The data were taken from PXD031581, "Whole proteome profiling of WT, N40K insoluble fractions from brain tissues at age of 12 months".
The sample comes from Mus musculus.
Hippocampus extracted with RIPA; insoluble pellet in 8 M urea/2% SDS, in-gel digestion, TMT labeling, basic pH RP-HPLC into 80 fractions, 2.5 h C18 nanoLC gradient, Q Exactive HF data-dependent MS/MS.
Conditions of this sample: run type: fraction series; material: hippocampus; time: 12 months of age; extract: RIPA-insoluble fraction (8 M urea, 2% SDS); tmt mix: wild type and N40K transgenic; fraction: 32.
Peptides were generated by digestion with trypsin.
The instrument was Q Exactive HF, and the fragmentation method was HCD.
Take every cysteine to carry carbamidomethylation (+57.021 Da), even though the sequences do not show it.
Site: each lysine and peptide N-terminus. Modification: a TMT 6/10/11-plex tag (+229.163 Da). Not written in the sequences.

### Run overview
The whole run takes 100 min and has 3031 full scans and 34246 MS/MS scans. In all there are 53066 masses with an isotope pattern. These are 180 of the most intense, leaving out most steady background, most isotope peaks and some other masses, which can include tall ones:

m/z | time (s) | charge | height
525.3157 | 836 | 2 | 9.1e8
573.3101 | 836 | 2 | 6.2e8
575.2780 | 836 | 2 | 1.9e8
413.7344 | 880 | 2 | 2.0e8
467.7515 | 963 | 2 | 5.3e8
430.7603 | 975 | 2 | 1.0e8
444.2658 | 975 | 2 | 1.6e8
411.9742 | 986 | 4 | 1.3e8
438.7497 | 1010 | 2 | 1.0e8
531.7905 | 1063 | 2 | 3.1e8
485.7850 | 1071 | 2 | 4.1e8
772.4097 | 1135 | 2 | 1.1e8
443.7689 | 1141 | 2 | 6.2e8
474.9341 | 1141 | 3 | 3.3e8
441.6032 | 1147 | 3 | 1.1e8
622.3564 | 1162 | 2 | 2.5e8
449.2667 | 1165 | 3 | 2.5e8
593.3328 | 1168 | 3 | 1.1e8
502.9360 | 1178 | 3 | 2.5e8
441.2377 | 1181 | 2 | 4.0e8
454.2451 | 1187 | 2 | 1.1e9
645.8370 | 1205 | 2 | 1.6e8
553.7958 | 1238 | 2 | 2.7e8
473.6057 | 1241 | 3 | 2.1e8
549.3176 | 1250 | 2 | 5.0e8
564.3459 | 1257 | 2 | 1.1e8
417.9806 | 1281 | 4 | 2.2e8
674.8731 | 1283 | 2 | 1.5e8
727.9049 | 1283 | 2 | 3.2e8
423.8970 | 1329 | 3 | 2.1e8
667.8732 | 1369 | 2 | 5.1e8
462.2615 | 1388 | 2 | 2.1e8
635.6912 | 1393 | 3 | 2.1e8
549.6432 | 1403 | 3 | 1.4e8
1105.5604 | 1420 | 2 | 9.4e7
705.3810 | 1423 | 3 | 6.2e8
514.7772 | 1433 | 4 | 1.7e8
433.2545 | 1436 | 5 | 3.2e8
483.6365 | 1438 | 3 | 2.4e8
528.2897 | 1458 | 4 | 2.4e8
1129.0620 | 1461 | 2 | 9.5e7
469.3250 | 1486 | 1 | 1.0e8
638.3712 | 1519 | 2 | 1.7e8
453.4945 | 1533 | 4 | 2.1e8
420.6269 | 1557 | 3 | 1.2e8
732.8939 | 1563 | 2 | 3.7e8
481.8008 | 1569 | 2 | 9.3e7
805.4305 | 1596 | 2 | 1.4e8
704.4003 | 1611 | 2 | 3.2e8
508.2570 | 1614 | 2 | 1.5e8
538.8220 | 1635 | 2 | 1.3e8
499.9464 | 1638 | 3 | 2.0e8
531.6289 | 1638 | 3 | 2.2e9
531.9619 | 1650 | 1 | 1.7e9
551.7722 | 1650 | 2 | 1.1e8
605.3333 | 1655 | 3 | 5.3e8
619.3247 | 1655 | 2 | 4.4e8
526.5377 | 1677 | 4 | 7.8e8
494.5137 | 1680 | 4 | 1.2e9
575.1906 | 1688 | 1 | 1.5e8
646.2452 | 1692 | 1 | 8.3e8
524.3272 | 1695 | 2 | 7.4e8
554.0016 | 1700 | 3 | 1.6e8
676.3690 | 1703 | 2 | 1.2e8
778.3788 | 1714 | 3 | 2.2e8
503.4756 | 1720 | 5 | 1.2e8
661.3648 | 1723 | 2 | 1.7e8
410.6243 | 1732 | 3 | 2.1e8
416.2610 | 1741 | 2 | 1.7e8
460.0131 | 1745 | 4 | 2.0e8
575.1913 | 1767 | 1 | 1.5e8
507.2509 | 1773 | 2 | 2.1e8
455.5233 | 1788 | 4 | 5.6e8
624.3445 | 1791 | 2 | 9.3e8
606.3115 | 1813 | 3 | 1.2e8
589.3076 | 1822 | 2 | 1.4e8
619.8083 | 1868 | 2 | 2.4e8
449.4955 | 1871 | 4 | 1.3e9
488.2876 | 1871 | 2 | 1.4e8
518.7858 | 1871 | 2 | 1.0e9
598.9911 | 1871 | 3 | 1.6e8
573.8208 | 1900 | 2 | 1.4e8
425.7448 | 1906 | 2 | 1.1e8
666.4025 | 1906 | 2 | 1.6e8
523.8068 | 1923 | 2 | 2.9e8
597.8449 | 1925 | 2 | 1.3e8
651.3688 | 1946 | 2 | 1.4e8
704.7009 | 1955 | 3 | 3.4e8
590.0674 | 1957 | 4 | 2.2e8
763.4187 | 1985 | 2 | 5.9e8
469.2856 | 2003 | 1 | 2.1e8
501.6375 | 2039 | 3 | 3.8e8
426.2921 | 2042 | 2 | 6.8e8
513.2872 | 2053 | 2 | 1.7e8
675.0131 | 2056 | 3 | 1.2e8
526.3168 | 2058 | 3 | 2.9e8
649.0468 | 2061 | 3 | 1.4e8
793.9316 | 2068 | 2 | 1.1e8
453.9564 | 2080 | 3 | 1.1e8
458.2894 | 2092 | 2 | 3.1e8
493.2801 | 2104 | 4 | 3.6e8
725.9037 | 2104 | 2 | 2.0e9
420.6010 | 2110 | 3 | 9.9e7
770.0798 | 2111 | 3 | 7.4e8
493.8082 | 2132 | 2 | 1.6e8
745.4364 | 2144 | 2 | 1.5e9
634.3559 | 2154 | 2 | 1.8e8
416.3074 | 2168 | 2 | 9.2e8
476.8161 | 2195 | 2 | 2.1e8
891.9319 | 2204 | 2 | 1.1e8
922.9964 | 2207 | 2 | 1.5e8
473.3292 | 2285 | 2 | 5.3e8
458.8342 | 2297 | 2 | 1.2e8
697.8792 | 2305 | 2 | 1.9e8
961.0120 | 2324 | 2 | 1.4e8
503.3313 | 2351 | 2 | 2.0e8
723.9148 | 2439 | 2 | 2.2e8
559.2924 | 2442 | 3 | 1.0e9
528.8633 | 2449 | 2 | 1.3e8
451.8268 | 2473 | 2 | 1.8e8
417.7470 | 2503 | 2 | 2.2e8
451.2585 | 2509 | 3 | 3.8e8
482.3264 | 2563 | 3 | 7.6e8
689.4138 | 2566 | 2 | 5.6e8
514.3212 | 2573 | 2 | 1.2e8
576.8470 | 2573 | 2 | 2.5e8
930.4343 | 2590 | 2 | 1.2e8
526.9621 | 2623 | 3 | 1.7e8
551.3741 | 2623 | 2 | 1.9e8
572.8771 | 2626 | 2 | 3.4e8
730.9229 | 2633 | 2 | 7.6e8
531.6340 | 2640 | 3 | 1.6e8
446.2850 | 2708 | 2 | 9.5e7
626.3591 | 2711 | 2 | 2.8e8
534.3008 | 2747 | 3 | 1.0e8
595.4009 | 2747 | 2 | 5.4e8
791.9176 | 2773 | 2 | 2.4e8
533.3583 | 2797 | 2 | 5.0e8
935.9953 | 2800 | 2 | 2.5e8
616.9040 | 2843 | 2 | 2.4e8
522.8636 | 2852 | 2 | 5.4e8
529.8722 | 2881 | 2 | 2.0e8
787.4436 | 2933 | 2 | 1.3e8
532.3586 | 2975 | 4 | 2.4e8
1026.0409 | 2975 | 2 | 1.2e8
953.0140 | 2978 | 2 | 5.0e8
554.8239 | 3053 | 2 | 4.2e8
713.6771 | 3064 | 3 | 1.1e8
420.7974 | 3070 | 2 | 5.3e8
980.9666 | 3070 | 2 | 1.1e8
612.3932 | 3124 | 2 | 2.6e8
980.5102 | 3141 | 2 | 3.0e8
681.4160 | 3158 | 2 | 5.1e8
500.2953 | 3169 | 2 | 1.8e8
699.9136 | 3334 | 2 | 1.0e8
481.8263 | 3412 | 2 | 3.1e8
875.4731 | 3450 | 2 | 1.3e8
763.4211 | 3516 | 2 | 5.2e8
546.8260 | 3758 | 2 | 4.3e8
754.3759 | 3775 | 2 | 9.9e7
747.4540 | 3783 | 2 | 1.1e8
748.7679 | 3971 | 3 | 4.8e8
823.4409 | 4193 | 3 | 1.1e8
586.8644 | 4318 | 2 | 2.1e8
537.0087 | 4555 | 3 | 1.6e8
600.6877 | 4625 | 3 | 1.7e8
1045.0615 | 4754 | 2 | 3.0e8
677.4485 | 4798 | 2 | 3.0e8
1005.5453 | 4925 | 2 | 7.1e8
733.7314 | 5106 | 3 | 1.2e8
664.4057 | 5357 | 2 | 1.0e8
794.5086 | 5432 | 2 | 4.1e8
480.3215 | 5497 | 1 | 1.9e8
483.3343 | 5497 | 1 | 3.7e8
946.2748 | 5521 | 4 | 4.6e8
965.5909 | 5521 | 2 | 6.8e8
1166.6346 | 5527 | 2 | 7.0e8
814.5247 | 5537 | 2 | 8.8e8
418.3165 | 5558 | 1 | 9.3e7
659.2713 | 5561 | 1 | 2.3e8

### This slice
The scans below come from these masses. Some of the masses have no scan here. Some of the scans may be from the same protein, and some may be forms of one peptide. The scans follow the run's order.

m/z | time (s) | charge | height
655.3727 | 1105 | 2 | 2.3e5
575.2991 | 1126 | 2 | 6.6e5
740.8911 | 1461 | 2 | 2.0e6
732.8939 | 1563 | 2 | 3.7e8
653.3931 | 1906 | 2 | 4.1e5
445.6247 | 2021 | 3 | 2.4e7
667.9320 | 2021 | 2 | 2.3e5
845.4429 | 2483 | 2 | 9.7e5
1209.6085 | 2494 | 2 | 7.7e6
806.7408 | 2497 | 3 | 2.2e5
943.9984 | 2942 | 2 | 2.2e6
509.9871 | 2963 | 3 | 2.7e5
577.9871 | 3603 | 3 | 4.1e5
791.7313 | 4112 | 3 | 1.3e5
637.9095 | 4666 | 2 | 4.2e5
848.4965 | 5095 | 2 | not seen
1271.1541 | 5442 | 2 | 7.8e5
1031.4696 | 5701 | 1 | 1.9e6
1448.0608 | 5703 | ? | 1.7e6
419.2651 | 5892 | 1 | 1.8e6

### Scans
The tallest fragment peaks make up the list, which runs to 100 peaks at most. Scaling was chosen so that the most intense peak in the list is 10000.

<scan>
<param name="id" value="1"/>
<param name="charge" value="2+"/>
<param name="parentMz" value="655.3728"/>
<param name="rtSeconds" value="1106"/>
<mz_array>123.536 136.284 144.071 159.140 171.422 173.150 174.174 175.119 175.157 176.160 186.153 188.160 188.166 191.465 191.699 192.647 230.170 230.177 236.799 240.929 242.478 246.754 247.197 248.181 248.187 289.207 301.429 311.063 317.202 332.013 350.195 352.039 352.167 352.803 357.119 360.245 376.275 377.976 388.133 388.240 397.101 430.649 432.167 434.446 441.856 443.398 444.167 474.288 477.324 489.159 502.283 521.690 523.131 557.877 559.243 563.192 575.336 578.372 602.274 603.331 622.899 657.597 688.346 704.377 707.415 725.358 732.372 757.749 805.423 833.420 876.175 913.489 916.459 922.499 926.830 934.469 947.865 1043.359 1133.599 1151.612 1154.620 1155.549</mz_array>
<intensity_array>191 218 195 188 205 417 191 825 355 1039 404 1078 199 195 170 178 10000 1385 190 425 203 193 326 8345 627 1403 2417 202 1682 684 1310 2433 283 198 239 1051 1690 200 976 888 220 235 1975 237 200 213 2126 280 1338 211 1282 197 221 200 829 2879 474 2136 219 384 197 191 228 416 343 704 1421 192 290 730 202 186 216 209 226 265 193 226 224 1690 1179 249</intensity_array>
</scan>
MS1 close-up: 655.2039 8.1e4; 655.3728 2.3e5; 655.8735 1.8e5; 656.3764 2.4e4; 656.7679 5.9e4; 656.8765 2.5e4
Ranked matches: {"SANTETTK": "near certain, 99%"}
Fragment annotation:
230.170  whole tag
578.372  y3
376.275  y1
317.202  b1
732.372  b5
289.207  a1
477.324  y2
502.283  b3
360.245  a2
388.240  b2
833.420  b6
575.336  a4
704.377  a5
603.331  b4
707.415  y4
805.423  a6
474.288  a3
934.469  b7
916.459  b7-H2O
922.499  y6

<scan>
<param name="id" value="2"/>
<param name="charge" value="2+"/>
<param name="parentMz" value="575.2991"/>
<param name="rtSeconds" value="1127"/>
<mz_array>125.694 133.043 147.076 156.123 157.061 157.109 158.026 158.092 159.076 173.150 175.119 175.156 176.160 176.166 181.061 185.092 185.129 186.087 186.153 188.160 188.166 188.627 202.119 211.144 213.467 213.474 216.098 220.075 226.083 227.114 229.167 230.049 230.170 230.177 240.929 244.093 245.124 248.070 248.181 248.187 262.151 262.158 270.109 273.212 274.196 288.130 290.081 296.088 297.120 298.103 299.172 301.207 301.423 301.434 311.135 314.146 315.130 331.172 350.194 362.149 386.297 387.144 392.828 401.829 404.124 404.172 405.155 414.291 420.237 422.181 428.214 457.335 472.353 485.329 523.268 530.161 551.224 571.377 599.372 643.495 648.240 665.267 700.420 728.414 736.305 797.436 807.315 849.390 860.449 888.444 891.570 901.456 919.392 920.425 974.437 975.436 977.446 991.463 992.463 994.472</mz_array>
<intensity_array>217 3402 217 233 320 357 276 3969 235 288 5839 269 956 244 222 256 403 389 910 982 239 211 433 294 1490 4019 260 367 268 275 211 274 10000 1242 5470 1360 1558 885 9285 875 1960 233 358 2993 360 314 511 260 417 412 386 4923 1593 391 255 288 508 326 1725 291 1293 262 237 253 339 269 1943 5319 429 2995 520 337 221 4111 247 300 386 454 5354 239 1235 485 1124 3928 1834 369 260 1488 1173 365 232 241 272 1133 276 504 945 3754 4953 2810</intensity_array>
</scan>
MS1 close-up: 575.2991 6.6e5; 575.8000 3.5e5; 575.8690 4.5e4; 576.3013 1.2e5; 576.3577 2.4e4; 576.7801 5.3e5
Ranked matches: {"ALANECSR": "near certain, 99%"}
Fragment annotation:
230.170  whole tag
175.119  y1
599.372  b4
414.291  b2
301.207  b1
485.329  b3
158.092  y1-NH3
728.414  b5
133.043  C(cam) immonium
422.181  y3
273.212  a1
262.151  y2
405.155  y3-NH3
736.305  y6
245.124  y2-NH3
849.390  y7
244.093  internal NE
386.297  a2
648.240  y5-NH3
860.449  a6
700.420  a5
248.070  internal CS
428.214  internal LANE
290.081  internal EC
315.130  internal ANE
665.267  y5
571.377  a4
297.120  internal ANE-H2O
185.129  internal LA
186.087  internal AN
299.172  internal LAN
551.224  y4
220.075  internal CS-CO
888.444  b6
157.109  y1-H2O
404.124  internal NEC
457.335  a3
404.172  y3-H2O
226.083  internal NE-H2O
216.098  internal NE-CO

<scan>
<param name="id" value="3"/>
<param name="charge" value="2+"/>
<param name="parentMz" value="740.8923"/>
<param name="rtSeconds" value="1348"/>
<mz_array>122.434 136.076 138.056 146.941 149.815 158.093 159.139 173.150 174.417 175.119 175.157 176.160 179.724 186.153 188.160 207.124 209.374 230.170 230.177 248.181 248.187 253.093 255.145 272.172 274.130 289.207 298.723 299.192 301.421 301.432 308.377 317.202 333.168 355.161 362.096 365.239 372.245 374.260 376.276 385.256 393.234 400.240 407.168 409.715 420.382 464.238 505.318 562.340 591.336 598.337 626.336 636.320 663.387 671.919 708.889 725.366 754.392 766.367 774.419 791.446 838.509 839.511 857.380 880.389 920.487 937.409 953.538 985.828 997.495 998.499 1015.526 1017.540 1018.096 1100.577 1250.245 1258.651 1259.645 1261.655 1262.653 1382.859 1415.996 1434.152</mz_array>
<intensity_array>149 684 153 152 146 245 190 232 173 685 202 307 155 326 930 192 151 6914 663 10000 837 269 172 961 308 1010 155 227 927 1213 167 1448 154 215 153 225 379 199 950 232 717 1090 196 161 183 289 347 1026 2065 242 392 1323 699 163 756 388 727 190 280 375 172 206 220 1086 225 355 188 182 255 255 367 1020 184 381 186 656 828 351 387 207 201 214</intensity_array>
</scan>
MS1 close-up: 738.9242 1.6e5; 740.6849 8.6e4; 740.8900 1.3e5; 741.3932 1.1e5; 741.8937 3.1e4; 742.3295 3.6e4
Ranked matches: {"SM[Oxidation]PEQTGEK": "very likely, 90%"}
Fragment annotation:
230.170  whole tag
317.202  b1
400.240  b2-CH4SO
562.340  y3
1017.540  y7
289.207  a1
376.276  y1
708.889  parent-CH4SO++
754.392  b5-CH4SO
663.387  y4
626.336  b4-CH4SO
1100.577  y8-CH4SO
791.446  y5
505.318  y2
464.238  b2
774.419  y5-NH3
920.487  y6

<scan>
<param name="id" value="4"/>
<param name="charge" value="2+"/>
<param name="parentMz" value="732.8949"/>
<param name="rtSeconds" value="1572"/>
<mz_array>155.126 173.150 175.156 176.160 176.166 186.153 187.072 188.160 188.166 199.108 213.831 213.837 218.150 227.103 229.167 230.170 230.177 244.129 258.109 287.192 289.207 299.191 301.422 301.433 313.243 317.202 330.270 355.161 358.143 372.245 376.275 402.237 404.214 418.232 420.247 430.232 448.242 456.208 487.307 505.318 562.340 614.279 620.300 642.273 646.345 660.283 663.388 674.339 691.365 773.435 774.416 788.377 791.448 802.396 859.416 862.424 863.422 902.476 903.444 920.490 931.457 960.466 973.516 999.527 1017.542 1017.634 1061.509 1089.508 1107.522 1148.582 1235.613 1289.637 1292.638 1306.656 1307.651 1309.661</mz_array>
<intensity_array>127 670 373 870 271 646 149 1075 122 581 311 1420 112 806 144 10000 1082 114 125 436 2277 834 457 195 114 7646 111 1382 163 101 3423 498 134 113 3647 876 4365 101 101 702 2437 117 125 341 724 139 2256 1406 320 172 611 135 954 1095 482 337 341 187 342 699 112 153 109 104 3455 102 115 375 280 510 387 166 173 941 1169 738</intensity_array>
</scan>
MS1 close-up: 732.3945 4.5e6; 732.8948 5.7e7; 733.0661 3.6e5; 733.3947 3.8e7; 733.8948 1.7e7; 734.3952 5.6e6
Relative to scan 3, the neutral mass is about 15.99 Da lighter. Shared peaks include that scan's b1, y1, y2, y3, y4, y5, y6 and y7. Shifted by that mass: that scan's b2 to 448.242.
Ranked matches: {"SMPEQTGEK": "near certain, 99%"}
Fragment annotation:
230.170  whole tag
317.202  b1
448.242  b2
420.247  a2
1017.542  y7
376.275  y1
562.340  y3
289.207  a1
663.388  y4
674.339  b4
355.161  internal PEQ
802.396  b5
791.448  y5
430.232  b2-H2O
227.103  internal PE
646.345  a4
505.318  y2
920.490  y6
774.416  y5-NH3
199.108  internal PE-CO
1148.582  y8
1089.508  b8
903.444  b6
642.273  internal PEQTGE
902.476  y6-H2O
773.435  y5-H2O
358.143  internal MPE
960.466  b7
187.072  internal GE
258.109  internal EQ
1061.509  a8
999.527  y7-H2O
487.307  y2-H2O
456.208  internal PEQT

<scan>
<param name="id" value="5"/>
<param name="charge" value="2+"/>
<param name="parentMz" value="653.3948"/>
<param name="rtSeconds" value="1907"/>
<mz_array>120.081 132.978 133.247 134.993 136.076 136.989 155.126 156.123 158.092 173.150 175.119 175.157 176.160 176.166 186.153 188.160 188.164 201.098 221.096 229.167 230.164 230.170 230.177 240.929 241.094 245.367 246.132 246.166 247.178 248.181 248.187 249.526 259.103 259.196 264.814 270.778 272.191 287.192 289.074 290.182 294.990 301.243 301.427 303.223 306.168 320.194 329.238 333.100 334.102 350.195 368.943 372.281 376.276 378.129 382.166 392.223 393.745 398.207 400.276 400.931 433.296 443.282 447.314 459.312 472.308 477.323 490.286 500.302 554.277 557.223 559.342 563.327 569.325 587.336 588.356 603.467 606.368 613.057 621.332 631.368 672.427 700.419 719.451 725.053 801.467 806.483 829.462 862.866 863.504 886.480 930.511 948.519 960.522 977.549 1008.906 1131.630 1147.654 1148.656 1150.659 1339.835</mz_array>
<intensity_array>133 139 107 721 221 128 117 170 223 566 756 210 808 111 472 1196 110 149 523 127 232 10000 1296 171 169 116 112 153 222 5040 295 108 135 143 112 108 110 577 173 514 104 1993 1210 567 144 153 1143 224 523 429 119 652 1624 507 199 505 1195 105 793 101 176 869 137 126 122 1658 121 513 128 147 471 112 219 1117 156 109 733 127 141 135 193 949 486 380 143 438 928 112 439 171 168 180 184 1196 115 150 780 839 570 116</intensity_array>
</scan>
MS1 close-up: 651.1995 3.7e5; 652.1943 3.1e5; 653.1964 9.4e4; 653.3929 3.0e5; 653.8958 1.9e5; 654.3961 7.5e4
Ranked matches: {"VNGSLETK": "near certain, 99%"}
Fragment annotation:
230.170  whole tag
301.243  a1
477.323  y2
376.276  y1
977.549  y7
329.238  b1
587.336  b4
700.419  b5
829.462  b6
443.282  b2
606.368  y3
500.302  b3
719.451  y4
559.342  a4
863.504  y6
806.483  y5
569.325  b4-H2O
672.427  a5
960.522  y7-NH3
241.094  internal NGS-H2O
930.511  b7
588.356  y3-H2O
801.467  a6
259.103  internal NGS
459.312  y2-H2O
472.308  a3

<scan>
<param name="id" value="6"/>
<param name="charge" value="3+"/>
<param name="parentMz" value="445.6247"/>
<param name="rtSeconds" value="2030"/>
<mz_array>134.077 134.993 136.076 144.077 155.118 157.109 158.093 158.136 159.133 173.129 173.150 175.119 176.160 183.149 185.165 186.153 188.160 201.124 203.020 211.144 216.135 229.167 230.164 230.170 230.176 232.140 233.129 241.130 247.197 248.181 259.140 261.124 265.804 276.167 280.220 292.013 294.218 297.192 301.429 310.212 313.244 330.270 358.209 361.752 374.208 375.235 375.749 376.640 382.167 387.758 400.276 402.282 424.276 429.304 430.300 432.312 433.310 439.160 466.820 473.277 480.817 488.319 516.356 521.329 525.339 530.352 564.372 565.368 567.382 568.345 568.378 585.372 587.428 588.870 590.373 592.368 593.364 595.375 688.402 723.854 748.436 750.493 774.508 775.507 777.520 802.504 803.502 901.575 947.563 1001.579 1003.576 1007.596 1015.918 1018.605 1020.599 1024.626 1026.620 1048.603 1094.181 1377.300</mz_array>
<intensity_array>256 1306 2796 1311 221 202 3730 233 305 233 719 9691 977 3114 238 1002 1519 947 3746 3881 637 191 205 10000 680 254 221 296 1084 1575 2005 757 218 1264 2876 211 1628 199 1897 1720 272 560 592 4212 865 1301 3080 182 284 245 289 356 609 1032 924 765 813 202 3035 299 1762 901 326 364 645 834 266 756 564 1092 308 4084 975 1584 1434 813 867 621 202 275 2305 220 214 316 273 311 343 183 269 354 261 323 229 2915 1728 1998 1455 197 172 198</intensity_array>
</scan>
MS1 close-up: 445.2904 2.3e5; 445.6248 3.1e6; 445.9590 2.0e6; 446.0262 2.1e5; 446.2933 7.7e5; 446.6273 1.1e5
Ranked matches: {"KYPLVTR": "near certain, 99%"}
Fragment annotation:
230.170  whole tag
175.119  y1
585.372  y5
158.093  y1-NH3
375.749  b2++
136.076  Y immonium
748.436  y6
259.140  y2-NH3
480.817  b4++
310.212  internal PLV
294.218  b1++
375.235  y3
276.167  y2
568.345  y5-NH3
587.428  b1
488.319  y4
374.208  internal YPL
530.352  b5++
424.276  b3++
358.209  y3-NH3
473.277  internal YPLV
750.493  b2
157.109  y1-H2O

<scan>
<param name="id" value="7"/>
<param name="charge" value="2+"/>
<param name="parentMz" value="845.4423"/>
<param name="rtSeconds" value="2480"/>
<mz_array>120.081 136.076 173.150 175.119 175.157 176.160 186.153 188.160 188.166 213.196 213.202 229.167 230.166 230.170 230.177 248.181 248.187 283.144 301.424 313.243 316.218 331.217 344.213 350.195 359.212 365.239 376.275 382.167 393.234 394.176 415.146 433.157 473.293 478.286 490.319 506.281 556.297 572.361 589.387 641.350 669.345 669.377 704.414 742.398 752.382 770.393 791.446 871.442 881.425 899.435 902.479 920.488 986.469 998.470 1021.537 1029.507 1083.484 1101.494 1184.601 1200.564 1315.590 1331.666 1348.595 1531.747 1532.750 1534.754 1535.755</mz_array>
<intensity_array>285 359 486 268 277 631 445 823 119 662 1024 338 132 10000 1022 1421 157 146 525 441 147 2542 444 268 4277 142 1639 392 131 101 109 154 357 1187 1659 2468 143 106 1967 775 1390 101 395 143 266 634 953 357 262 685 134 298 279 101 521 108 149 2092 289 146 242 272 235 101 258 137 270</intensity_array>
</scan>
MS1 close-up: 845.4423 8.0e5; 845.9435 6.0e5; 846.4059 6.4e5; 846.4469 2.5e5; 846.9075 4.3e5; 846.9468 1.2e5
Ranked matches: {"EFYTESDVNK": "near certain, 99%"}
Fragment annotation:
230.170  whole tag
359.212  b1
331.217  a1
506.281  b2
1101.494  b7
589.387  y3
490.319  y2
376.275  y1
669.345  b3
478.286  a2
791.446  y5
641.350  a3
899.435  b5
770.393  b4
1021.537  y7
704.414  y4
136.076  Y immonium
871.442  a5
473.293  y2-NH3
920.488  y6
1184.601  y8
120.081  F immonium
986.469  b6
1331.666  y9
752.382  b4-H2O
881.425  b5-H2O
433.157  internal TESD
1083.484  b7-H2O
1200.564  b8
742.398  a4
902.479  y6-H2O
572.361  y3-NH3

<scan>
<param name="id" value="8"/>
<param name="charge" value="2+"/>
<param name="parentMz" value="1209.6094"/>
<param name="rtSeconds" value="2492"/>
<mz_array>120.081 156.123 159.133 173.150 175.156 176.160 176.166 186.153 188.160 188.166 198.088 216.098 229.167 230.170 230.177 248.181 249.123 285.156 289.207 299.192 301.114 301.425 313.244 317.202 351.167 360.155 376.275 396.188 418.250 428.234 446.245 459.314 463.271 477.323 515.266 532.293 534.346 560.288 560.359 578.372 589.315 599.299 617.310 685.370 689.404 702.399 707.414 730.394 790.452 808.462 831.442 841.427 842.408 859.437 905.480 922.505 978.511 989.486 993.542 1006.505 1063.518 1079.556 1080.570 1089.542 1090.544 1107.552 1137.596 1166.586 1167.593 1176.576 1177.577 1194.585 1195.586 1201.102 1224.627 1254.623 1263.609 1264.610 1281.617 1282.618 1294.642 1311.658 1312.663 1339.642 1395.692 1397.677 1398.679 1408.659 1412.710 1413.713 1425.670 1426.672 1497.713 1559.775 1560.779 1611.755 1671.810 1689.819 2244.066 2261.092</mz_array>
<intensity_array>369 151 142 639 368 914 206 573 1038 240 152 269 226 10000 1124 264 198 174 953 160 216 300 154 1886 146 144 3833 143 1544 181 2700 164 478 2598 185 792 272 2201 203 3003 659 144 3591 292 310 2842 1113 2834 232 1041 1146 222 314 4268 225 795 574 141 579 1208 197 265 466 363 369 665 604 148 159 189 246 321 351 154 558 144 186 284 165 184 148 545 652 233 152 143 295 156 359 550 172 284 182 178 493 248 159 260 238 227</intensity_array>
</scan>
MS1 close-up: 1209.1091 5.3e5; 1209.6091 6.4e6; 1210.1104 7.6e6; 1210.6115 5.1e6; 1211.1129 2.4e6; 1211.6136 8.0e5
Relative to scan 1, the neutral mass is about 1108.47 Da heavier. Recurring here: that scan's b1, y1, y2, y3, y4 and y6.
Ranked matches: {"SENGLEFTSSGSANTETTK": "near certain, 99%"}
Fragment annotation:
230.170  whole tag
859.437  b6
376.275  y1
617.310  b4
578.372  y3
702.399  a5
730.394  b5
446.245  b2
477.323  y2
560.288  b3
317.202  b1
418.250  a2
1006.505  b7
831.442  a6
707.414  y4
808.462  y5
289.207  a1
922.505  y6
532.293  a3
1107.552  b8
589.315  a4
1312.663  y11 iso1
1137.596  y9
993.542  y7
978.511  a7
1224.627  y10
1413.713  y12 iso1
1311.658  y11
1080.570  y8
120.081  F immonium
1090.544  b8-H2O iso1
1089.542  b8-H2O
1412.710  y12
1195.586  b9 iso1
1194.585  b9
842.408  b6-NH3
689.404  y4-H2O
1264.610  b10-H2O iso1
1426.672  b12 iso1
216.098  internal NT
1079.556  a8
1177.577  b9-H2O iso1
790.452  y5-H2O
905.480  y6-NH3
841.427  b6-H2O
301.114  internal ENG
560.359  y3-H2O
249.123  internal FT
1176.576  b9-H2O
1263.609  b10-H2O
1282.618  b10 iso1
428.234  b2-H2O
1559.775  y13
285.156  internal NGL
1425.670  b12
1281.617  b10
459.314  y2-H2O
1167.593  a9 iso1
1201.102  parent-NH3++
198.088  internal NT-H2O
1395.692  y12-NH3
1294.642  y11-NH3
1166.586  a9
599.299  b4-H2O
1397.677  a12
989.486  b7-NH3

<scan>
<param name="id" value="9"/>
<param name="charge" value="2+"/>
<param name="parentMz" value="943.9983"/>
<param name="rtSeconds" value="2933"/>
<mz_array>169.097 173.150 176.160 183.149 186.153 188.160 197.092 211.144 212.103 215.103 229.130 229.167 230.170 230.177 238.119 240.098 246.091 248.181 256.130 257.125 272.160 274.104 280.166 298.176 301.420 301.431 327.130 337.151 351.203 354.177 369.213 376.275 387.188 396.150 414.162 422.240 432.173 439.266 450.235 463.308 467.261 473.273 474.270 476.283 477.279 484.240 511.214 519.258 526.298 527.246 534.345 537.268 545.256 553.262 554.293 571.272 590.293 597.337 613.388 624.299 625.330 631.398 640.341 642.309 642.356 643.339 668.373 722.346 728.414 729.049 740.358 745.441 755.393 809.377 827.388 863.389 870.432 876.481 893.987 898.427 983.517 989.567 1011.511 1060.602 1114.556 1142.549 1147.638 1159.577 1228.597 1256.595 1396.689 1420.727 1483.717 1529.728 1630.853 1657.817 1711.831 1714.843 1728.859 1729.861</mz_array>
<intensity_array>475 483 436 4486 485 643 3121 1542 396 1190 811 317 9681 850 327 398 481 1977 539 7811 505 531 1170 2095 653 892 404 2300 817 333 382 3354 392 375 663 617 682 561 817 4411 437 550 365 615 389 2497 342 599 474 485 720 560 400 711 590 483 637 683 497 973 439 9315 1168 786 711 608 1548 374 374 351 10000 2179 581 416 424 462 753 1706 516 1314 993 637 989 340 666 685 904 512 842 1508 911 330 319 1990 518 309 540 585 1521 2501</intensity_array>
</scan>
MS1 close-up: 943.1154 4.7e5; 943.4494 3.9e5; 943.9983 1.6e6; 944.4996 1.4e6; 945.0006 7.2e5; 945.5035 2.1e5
Ranked matches: no confident match

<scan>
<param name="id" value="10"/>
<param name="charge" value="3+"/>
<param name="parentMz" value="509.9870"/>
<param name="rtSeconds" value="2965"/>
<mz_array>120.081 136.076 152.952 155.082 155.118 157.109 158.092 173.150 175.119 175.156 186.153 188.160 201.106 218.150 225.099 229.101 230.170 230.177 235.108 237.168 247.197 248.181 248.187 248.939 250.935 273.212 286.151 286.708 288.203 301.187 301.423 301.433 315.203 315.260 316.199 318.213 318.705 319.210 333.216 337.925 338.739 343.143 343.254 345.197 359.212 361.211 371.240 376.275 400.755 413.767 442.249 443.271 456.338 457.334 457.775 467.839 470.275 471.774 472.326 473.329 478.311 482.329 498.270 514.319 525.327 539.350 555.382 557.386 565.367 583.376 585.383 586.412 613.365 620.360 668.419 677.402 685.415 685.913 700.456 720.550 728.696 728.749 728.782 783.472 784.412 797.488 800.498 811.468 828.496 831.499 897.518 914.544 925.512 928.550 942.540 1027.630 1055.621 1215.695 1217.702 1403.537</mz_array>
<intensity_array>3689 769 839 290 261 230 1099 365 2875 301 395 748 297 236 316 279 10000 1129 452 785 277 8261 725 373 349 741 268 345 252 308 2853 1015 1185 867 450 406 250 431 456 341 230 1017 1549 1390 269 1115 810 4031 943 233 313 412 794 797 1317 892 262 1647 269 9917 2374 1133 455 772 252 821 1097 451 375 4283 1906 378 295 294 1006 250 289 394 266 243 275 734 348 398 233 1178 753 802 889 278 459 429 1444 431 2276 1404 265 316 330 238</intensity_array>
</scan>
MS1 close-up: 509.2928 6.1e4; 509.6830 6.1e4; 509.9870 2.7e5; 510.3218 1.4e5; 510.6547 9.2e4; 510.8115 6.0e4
Ranked matches: {"LRTPMNLPK": "near certain, 99%"}
Fragment annotation:
230.170  whole tag
473.329  y2
583.376  b3-NH3
376.275  y1
942.540  b6
471.774  b6++
343.254  b1
925.512  b6-NH3
1027.630  a7
482.329  b2-NH3
343.143  internal PMN
828.496  b5
315.260  a1
811.468  b5-NH3
237.168  y2++
800.498  a5
928.550  y6
914.544  a6
586.412  y3
831.499  y5
700.456  y4
1055.621  b7

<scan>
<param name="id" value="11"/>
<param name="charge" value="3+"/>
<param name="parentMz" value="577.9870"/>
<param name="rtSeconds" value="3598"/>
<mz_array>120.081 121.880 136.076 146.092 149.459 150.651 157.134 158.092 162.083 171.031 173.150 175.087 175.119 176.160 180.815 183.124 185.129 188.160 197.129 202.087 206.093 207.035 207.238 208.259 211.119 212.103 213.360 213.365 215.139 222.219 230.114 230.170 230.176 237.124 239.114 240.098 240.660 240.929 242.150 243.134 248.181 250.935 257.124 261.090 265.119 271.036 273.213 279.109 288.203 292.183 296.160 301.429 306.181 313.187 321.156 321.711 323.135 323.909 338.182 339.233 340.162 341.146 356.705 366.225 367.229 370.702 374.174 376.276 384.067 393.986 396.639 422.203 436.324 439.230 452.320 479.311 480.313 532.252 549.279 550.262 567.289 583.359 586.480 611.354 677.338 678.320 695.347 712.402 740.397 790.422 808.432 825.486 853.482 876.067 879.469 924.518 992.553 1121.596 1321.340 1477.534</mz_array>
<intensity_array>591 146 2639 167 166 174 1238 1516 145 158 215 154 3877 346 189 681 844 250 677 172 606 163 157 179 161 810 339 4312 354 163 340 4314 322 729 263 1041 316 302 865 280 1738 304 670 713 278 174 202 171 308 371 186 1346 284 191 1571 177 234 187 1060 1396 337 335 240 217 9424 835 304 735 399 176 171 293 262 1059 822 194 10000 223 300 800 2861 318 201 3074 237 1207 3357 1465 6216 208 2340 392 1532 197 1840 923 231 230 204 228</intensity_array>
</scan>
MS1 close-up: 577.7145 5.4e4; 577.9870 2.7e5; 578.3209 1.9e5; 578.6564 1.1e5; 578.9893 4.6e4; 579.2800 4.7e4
Ranked matches: {"HLMELALQQTYR": "near certain, 99%"}
Fragment annotation:
480.313  b2
367.229  b1
740.397  b4
230.170  whole tag
175.119  y1
695.347  y5
611.354  b3
567.289  y4
136.076  Y immonium
808.432  y6
879.469  y7
321.156  y2-NH3
853.482  b5
158.092  y1-NH3
712.402  a4
339.233  a1
157.134  internal LA-CO
678.320  y5-NH3
338.182  y2
439.230  y3
924.518  b6
242.150  internal LQ
185.129  internal LA
370.702  b4++
452.320  a2
212.103  internal QT-H2O
550.262  y4-NH3
237.124  internal TY-CO
261.090  internal ME
257.124  internal QQ
825.486  a5
215.139  internal EL-CO
230.114  internal QT
583.359  a3
240.660  b2++
374.174  internal LME
549.279  y4-H2O
422.203  y3-NH3
306.181  b3++
243.134  internal EL
265.119  internal TY
677.338  y5-H2O
992.553  y8
1121.596  y9
790.422  y6-H2O
313.187  internal ALQ

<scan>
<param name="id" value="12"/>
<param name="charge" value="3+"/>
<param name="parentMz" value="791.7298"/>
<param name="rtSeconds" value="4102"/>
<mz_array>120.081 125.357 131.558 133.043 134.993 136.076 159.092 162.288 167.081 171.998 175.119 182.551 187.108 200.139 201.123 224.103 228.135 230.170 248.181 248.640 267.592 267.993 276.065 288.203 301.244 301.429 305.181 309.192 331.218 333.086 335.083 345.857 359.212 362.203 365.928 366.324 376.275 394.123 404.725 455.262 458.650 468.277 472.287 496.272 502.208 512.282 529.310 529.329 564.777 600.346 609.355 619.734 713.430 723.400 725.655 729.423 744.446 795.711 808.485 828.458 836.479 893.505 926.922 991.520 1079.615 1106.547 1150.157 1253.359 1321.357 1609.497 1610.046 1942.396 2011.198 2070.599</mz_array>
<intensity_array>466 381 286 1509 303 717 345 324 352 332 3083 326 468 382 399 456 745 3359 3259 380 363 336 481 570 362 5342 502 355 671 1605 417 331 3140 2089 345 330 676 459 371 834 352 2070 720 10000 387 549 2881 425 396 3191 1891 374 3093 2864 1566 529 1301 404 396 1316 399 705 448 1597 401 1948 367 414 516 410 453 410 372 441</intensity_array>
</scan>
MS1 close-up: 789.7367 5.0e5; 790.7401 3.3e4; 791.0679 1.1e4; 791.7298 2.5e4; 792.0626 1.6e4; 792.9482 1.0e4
Ranked matches: unassigned

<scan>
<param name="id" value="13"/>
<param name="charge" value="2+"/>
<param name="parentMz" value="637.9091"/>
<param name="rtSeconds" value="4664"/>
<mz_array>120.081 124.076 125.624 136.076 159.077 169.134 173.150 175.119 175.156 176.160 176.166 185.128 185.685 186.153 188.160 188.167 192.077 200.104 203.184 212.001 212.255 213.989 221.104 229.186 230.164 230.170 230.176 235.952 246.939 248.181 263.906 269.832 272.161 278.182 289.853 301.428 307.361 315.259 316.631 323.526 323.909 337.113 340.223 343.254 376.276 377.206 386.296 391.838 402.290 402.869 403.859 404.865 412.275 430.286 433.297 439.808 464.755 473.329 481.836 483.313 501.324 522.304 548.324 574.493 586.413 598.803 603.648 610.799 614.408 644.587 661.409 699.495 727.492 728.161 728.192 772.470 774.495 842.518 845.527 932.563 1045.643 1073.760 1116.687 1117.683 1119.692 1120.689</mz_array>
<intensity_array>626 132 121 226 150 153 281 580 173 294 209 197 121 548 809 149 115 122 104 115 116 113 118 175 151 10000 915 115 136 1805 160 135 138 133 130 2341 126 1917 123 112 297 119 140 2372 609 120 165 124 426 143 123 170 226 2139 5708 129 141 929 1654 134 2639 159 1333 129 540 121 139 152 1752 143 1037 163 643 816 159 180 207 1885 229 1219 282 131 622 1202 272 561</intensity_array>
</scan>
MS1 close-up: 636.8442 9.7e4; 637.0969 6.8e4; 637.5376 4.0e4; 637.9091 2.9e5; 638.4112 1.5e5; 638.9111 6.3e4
Ranked matches: {"LSALLDGK": "toss-up, 50%", "LSALIDGK": "toss-up, 50%"}
Fragment annotation, assuming the first:
230.170  whole tag
433.297  y2
501.324  b3
343.254  b1
430.286  b2
315.259  a1
842.518  b6
614.408  b4
548.324  y3
932.563  y7
661.409  y4
473.329  a3
727.492  b5
376.276  y1
586.413  a4
402.290  a2
845.527  y6
412.275  b2-H2O
774.495  y5
185.128  internal AL
699.495  a5
159.077  internal SA
272.161  internal SAL
483.313  b3-H2O

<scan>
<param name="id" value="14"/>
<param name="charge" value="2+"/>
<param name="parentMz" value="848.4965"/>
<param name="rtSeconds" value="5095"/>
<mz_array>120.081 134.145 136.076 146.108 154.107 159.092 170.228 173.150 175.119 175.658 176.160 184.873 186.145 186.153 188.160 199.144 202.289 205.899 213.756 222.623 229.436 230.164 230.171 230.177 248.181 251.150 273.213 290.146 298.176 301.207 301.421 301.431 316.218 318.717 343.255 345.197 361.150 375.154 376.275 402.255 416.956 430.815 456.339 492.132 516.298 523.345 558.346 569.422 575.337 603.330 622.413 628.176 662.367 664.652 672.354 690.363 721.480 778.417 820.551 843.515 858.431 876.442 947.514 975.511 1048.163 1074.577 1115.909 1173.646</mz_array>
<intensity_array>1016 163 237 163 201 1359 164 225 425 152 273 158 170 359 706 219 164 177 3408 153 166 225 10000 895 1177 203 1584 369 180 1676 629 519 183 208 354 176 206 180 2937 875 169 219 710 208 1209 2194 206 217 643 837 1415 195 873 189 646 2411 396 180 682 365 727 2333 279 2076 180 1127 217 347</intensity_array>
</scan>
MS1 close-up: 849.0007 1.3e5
Ranked matches: {"ATNSSWVVVFK": "near certain, 99%"}
Fragment annotation:
230.171  whole tag
376.275  y1
690.363  b5
876.442  b6
523.345  y2
975.511  b7
301.207  b1
273.213  a1
622.413  y3
159.092  W immonium
516.298  b3
1074.577  b8
120.081  F immonium
402.255  b2
662.367  a5
603.330  b4
858.431  b6-H2O
820.551  y5
672.354  b5-H2O
575.337  a4
721.480  y4
1173.646  b9
947.514  a7
199.144  internal VV
361.150  internal SSW

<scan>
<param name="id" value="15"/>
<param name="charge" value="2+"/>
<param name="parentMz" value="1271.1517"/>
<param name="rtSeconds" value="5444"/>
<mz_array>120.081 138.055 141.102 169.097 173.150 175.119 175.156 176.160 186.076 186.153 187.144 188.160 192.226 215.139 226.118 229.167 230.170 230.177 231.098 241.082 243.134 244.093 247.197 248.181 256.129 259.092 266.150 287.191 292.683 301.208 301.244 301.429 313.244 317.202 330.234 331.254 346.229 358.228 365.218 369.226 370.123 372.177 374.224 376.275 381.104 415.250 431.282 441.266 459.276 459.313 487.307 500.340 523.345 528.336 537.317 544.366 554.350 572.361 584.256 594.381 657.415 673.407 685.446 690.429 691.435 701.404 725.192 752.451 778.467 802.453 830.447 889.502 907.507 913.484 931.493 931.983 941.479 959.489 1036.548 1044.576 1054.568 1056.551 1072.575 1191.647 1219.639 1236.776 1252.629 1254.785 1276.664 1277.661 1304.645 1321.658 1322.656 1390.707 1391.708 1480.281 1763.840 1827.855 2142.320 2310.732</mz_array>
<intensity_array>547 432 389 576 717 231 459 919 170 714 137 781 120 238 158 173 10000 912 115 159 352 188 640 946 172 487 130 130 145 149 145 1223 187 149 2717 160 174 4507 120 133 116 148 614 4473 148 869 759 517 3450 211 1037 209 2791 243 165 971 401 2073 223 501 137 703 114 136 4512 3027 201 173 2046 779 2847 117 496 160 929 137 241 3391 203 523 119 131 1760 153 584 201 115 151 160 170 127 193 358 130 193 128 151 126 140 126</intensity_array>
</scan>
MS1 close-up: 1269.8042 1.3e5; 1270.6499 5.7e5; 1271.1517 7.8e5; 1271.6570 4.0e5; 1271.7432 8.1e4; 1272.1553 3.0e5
Ranked matches: {"QTLEEELFGNNEESPAFK as its M+1 isotope": "very likely, 95%"}
Fragment annotation:
230.170  whole tag
691.435  y4
358.228  b1
376.275  y1
459.276  b2
959.489  b6
701.404  b4
830.447  b5
523.345  y2
330.234  a1
572.361  b3
778.467  y5
1072.575  b7
544.366  a3
931.493  a6
802.453  a5
431.282  a2
673.407  a4
1219.639  b8
169.097  internal PA
120.081  F immonium
1044.576  a7
441.266  b2-H2O
594.381  y3
907.507  y6
259.092  internal EE
554.350  b3-H2O
141.102  internal PA-CO
1322.656  y10 iso1
243.134  internal LE
941.479  b6-H2O
215.139  internal TL
1036.548  y7
1391.708  b10 iso1
1321.658  y10
244.093  internal NE
256.129  internal SPA
1277.661  b9 iso1
1276.664  b9
241.082  internal EE-H2O
1191.647  a8
372.177  internal LEE
187.144  internal TL-CO
1390.707  b10
1054.568  b7-H2O
889.502  y6-H2O
231.098  internal EE-CO

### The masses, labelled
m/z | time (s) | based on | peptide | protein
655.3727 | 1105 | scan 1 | SANTETTK | Vdac1
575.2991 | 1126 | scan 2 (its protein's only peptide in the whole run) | ALANECSR | Atad2 (rests on one peptide)
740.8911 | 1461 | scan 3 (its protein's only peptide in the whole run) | SM[Oxidation]PEQTGEK | Rpl30 (rests on one peptide)
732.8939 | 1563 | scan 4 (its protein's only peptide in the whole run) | SMPEQTGEK | Rpl30 (rests on one peptide)
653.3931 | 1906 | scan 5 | VNGSLETK | Vdac1
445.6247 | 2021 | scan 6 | KYPLVTR | Agl
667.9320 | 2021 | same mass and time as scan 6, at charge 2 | KYPLVTR | Agl
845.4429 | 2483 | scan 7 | EFYTESDVNK | Adcy2
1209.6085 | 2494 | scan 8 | SENGLEFTSSGSANTETTK | Vdac1
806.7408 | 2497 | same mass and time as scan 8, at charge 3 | SENGLEFTSSGSANTETTK | Vdac1
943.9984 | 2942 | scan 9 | unknown | -
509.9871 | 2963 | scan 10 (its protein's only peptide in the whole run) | LRTPMNLPK | Klhl2 (rests on one peptide)
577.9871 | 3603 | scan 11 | HLMELALQQTYR | Adcy2
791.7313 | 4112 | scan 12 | unknown | -
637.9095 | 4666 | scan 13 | LSALLDGK (I or L uncertain) | Vdac1 (or a close relative)
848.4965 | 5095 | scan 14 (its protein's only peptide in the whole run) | ATNSSWVVVFK | Snap91 (rests on one peptide)
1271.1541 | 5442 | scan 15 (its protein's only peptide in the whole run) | QTLEEELFGNNEESPAFK as its M+1 isotope | Rap1gap2 (rests on one peptide)
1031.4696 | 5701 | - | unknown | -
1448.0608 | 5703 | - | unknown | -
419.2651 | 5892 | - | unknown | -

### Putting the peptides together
- Scans 1, 5, 8 and 13: 4 peptides of Non-selective voltage-gated ion channel VDAC1 (Vdac1, Q60932). These scans cover residues 48-74 and 272-279 of its 296 residues. 1 of the peptides could also come from a close relative.
- Scans 7 and 11: 2 peptides of Adenylate cyclase type 2 (Adcy2, Q80TL1). These scans cover residues 209-220 and 897-906 of its 1090 residues.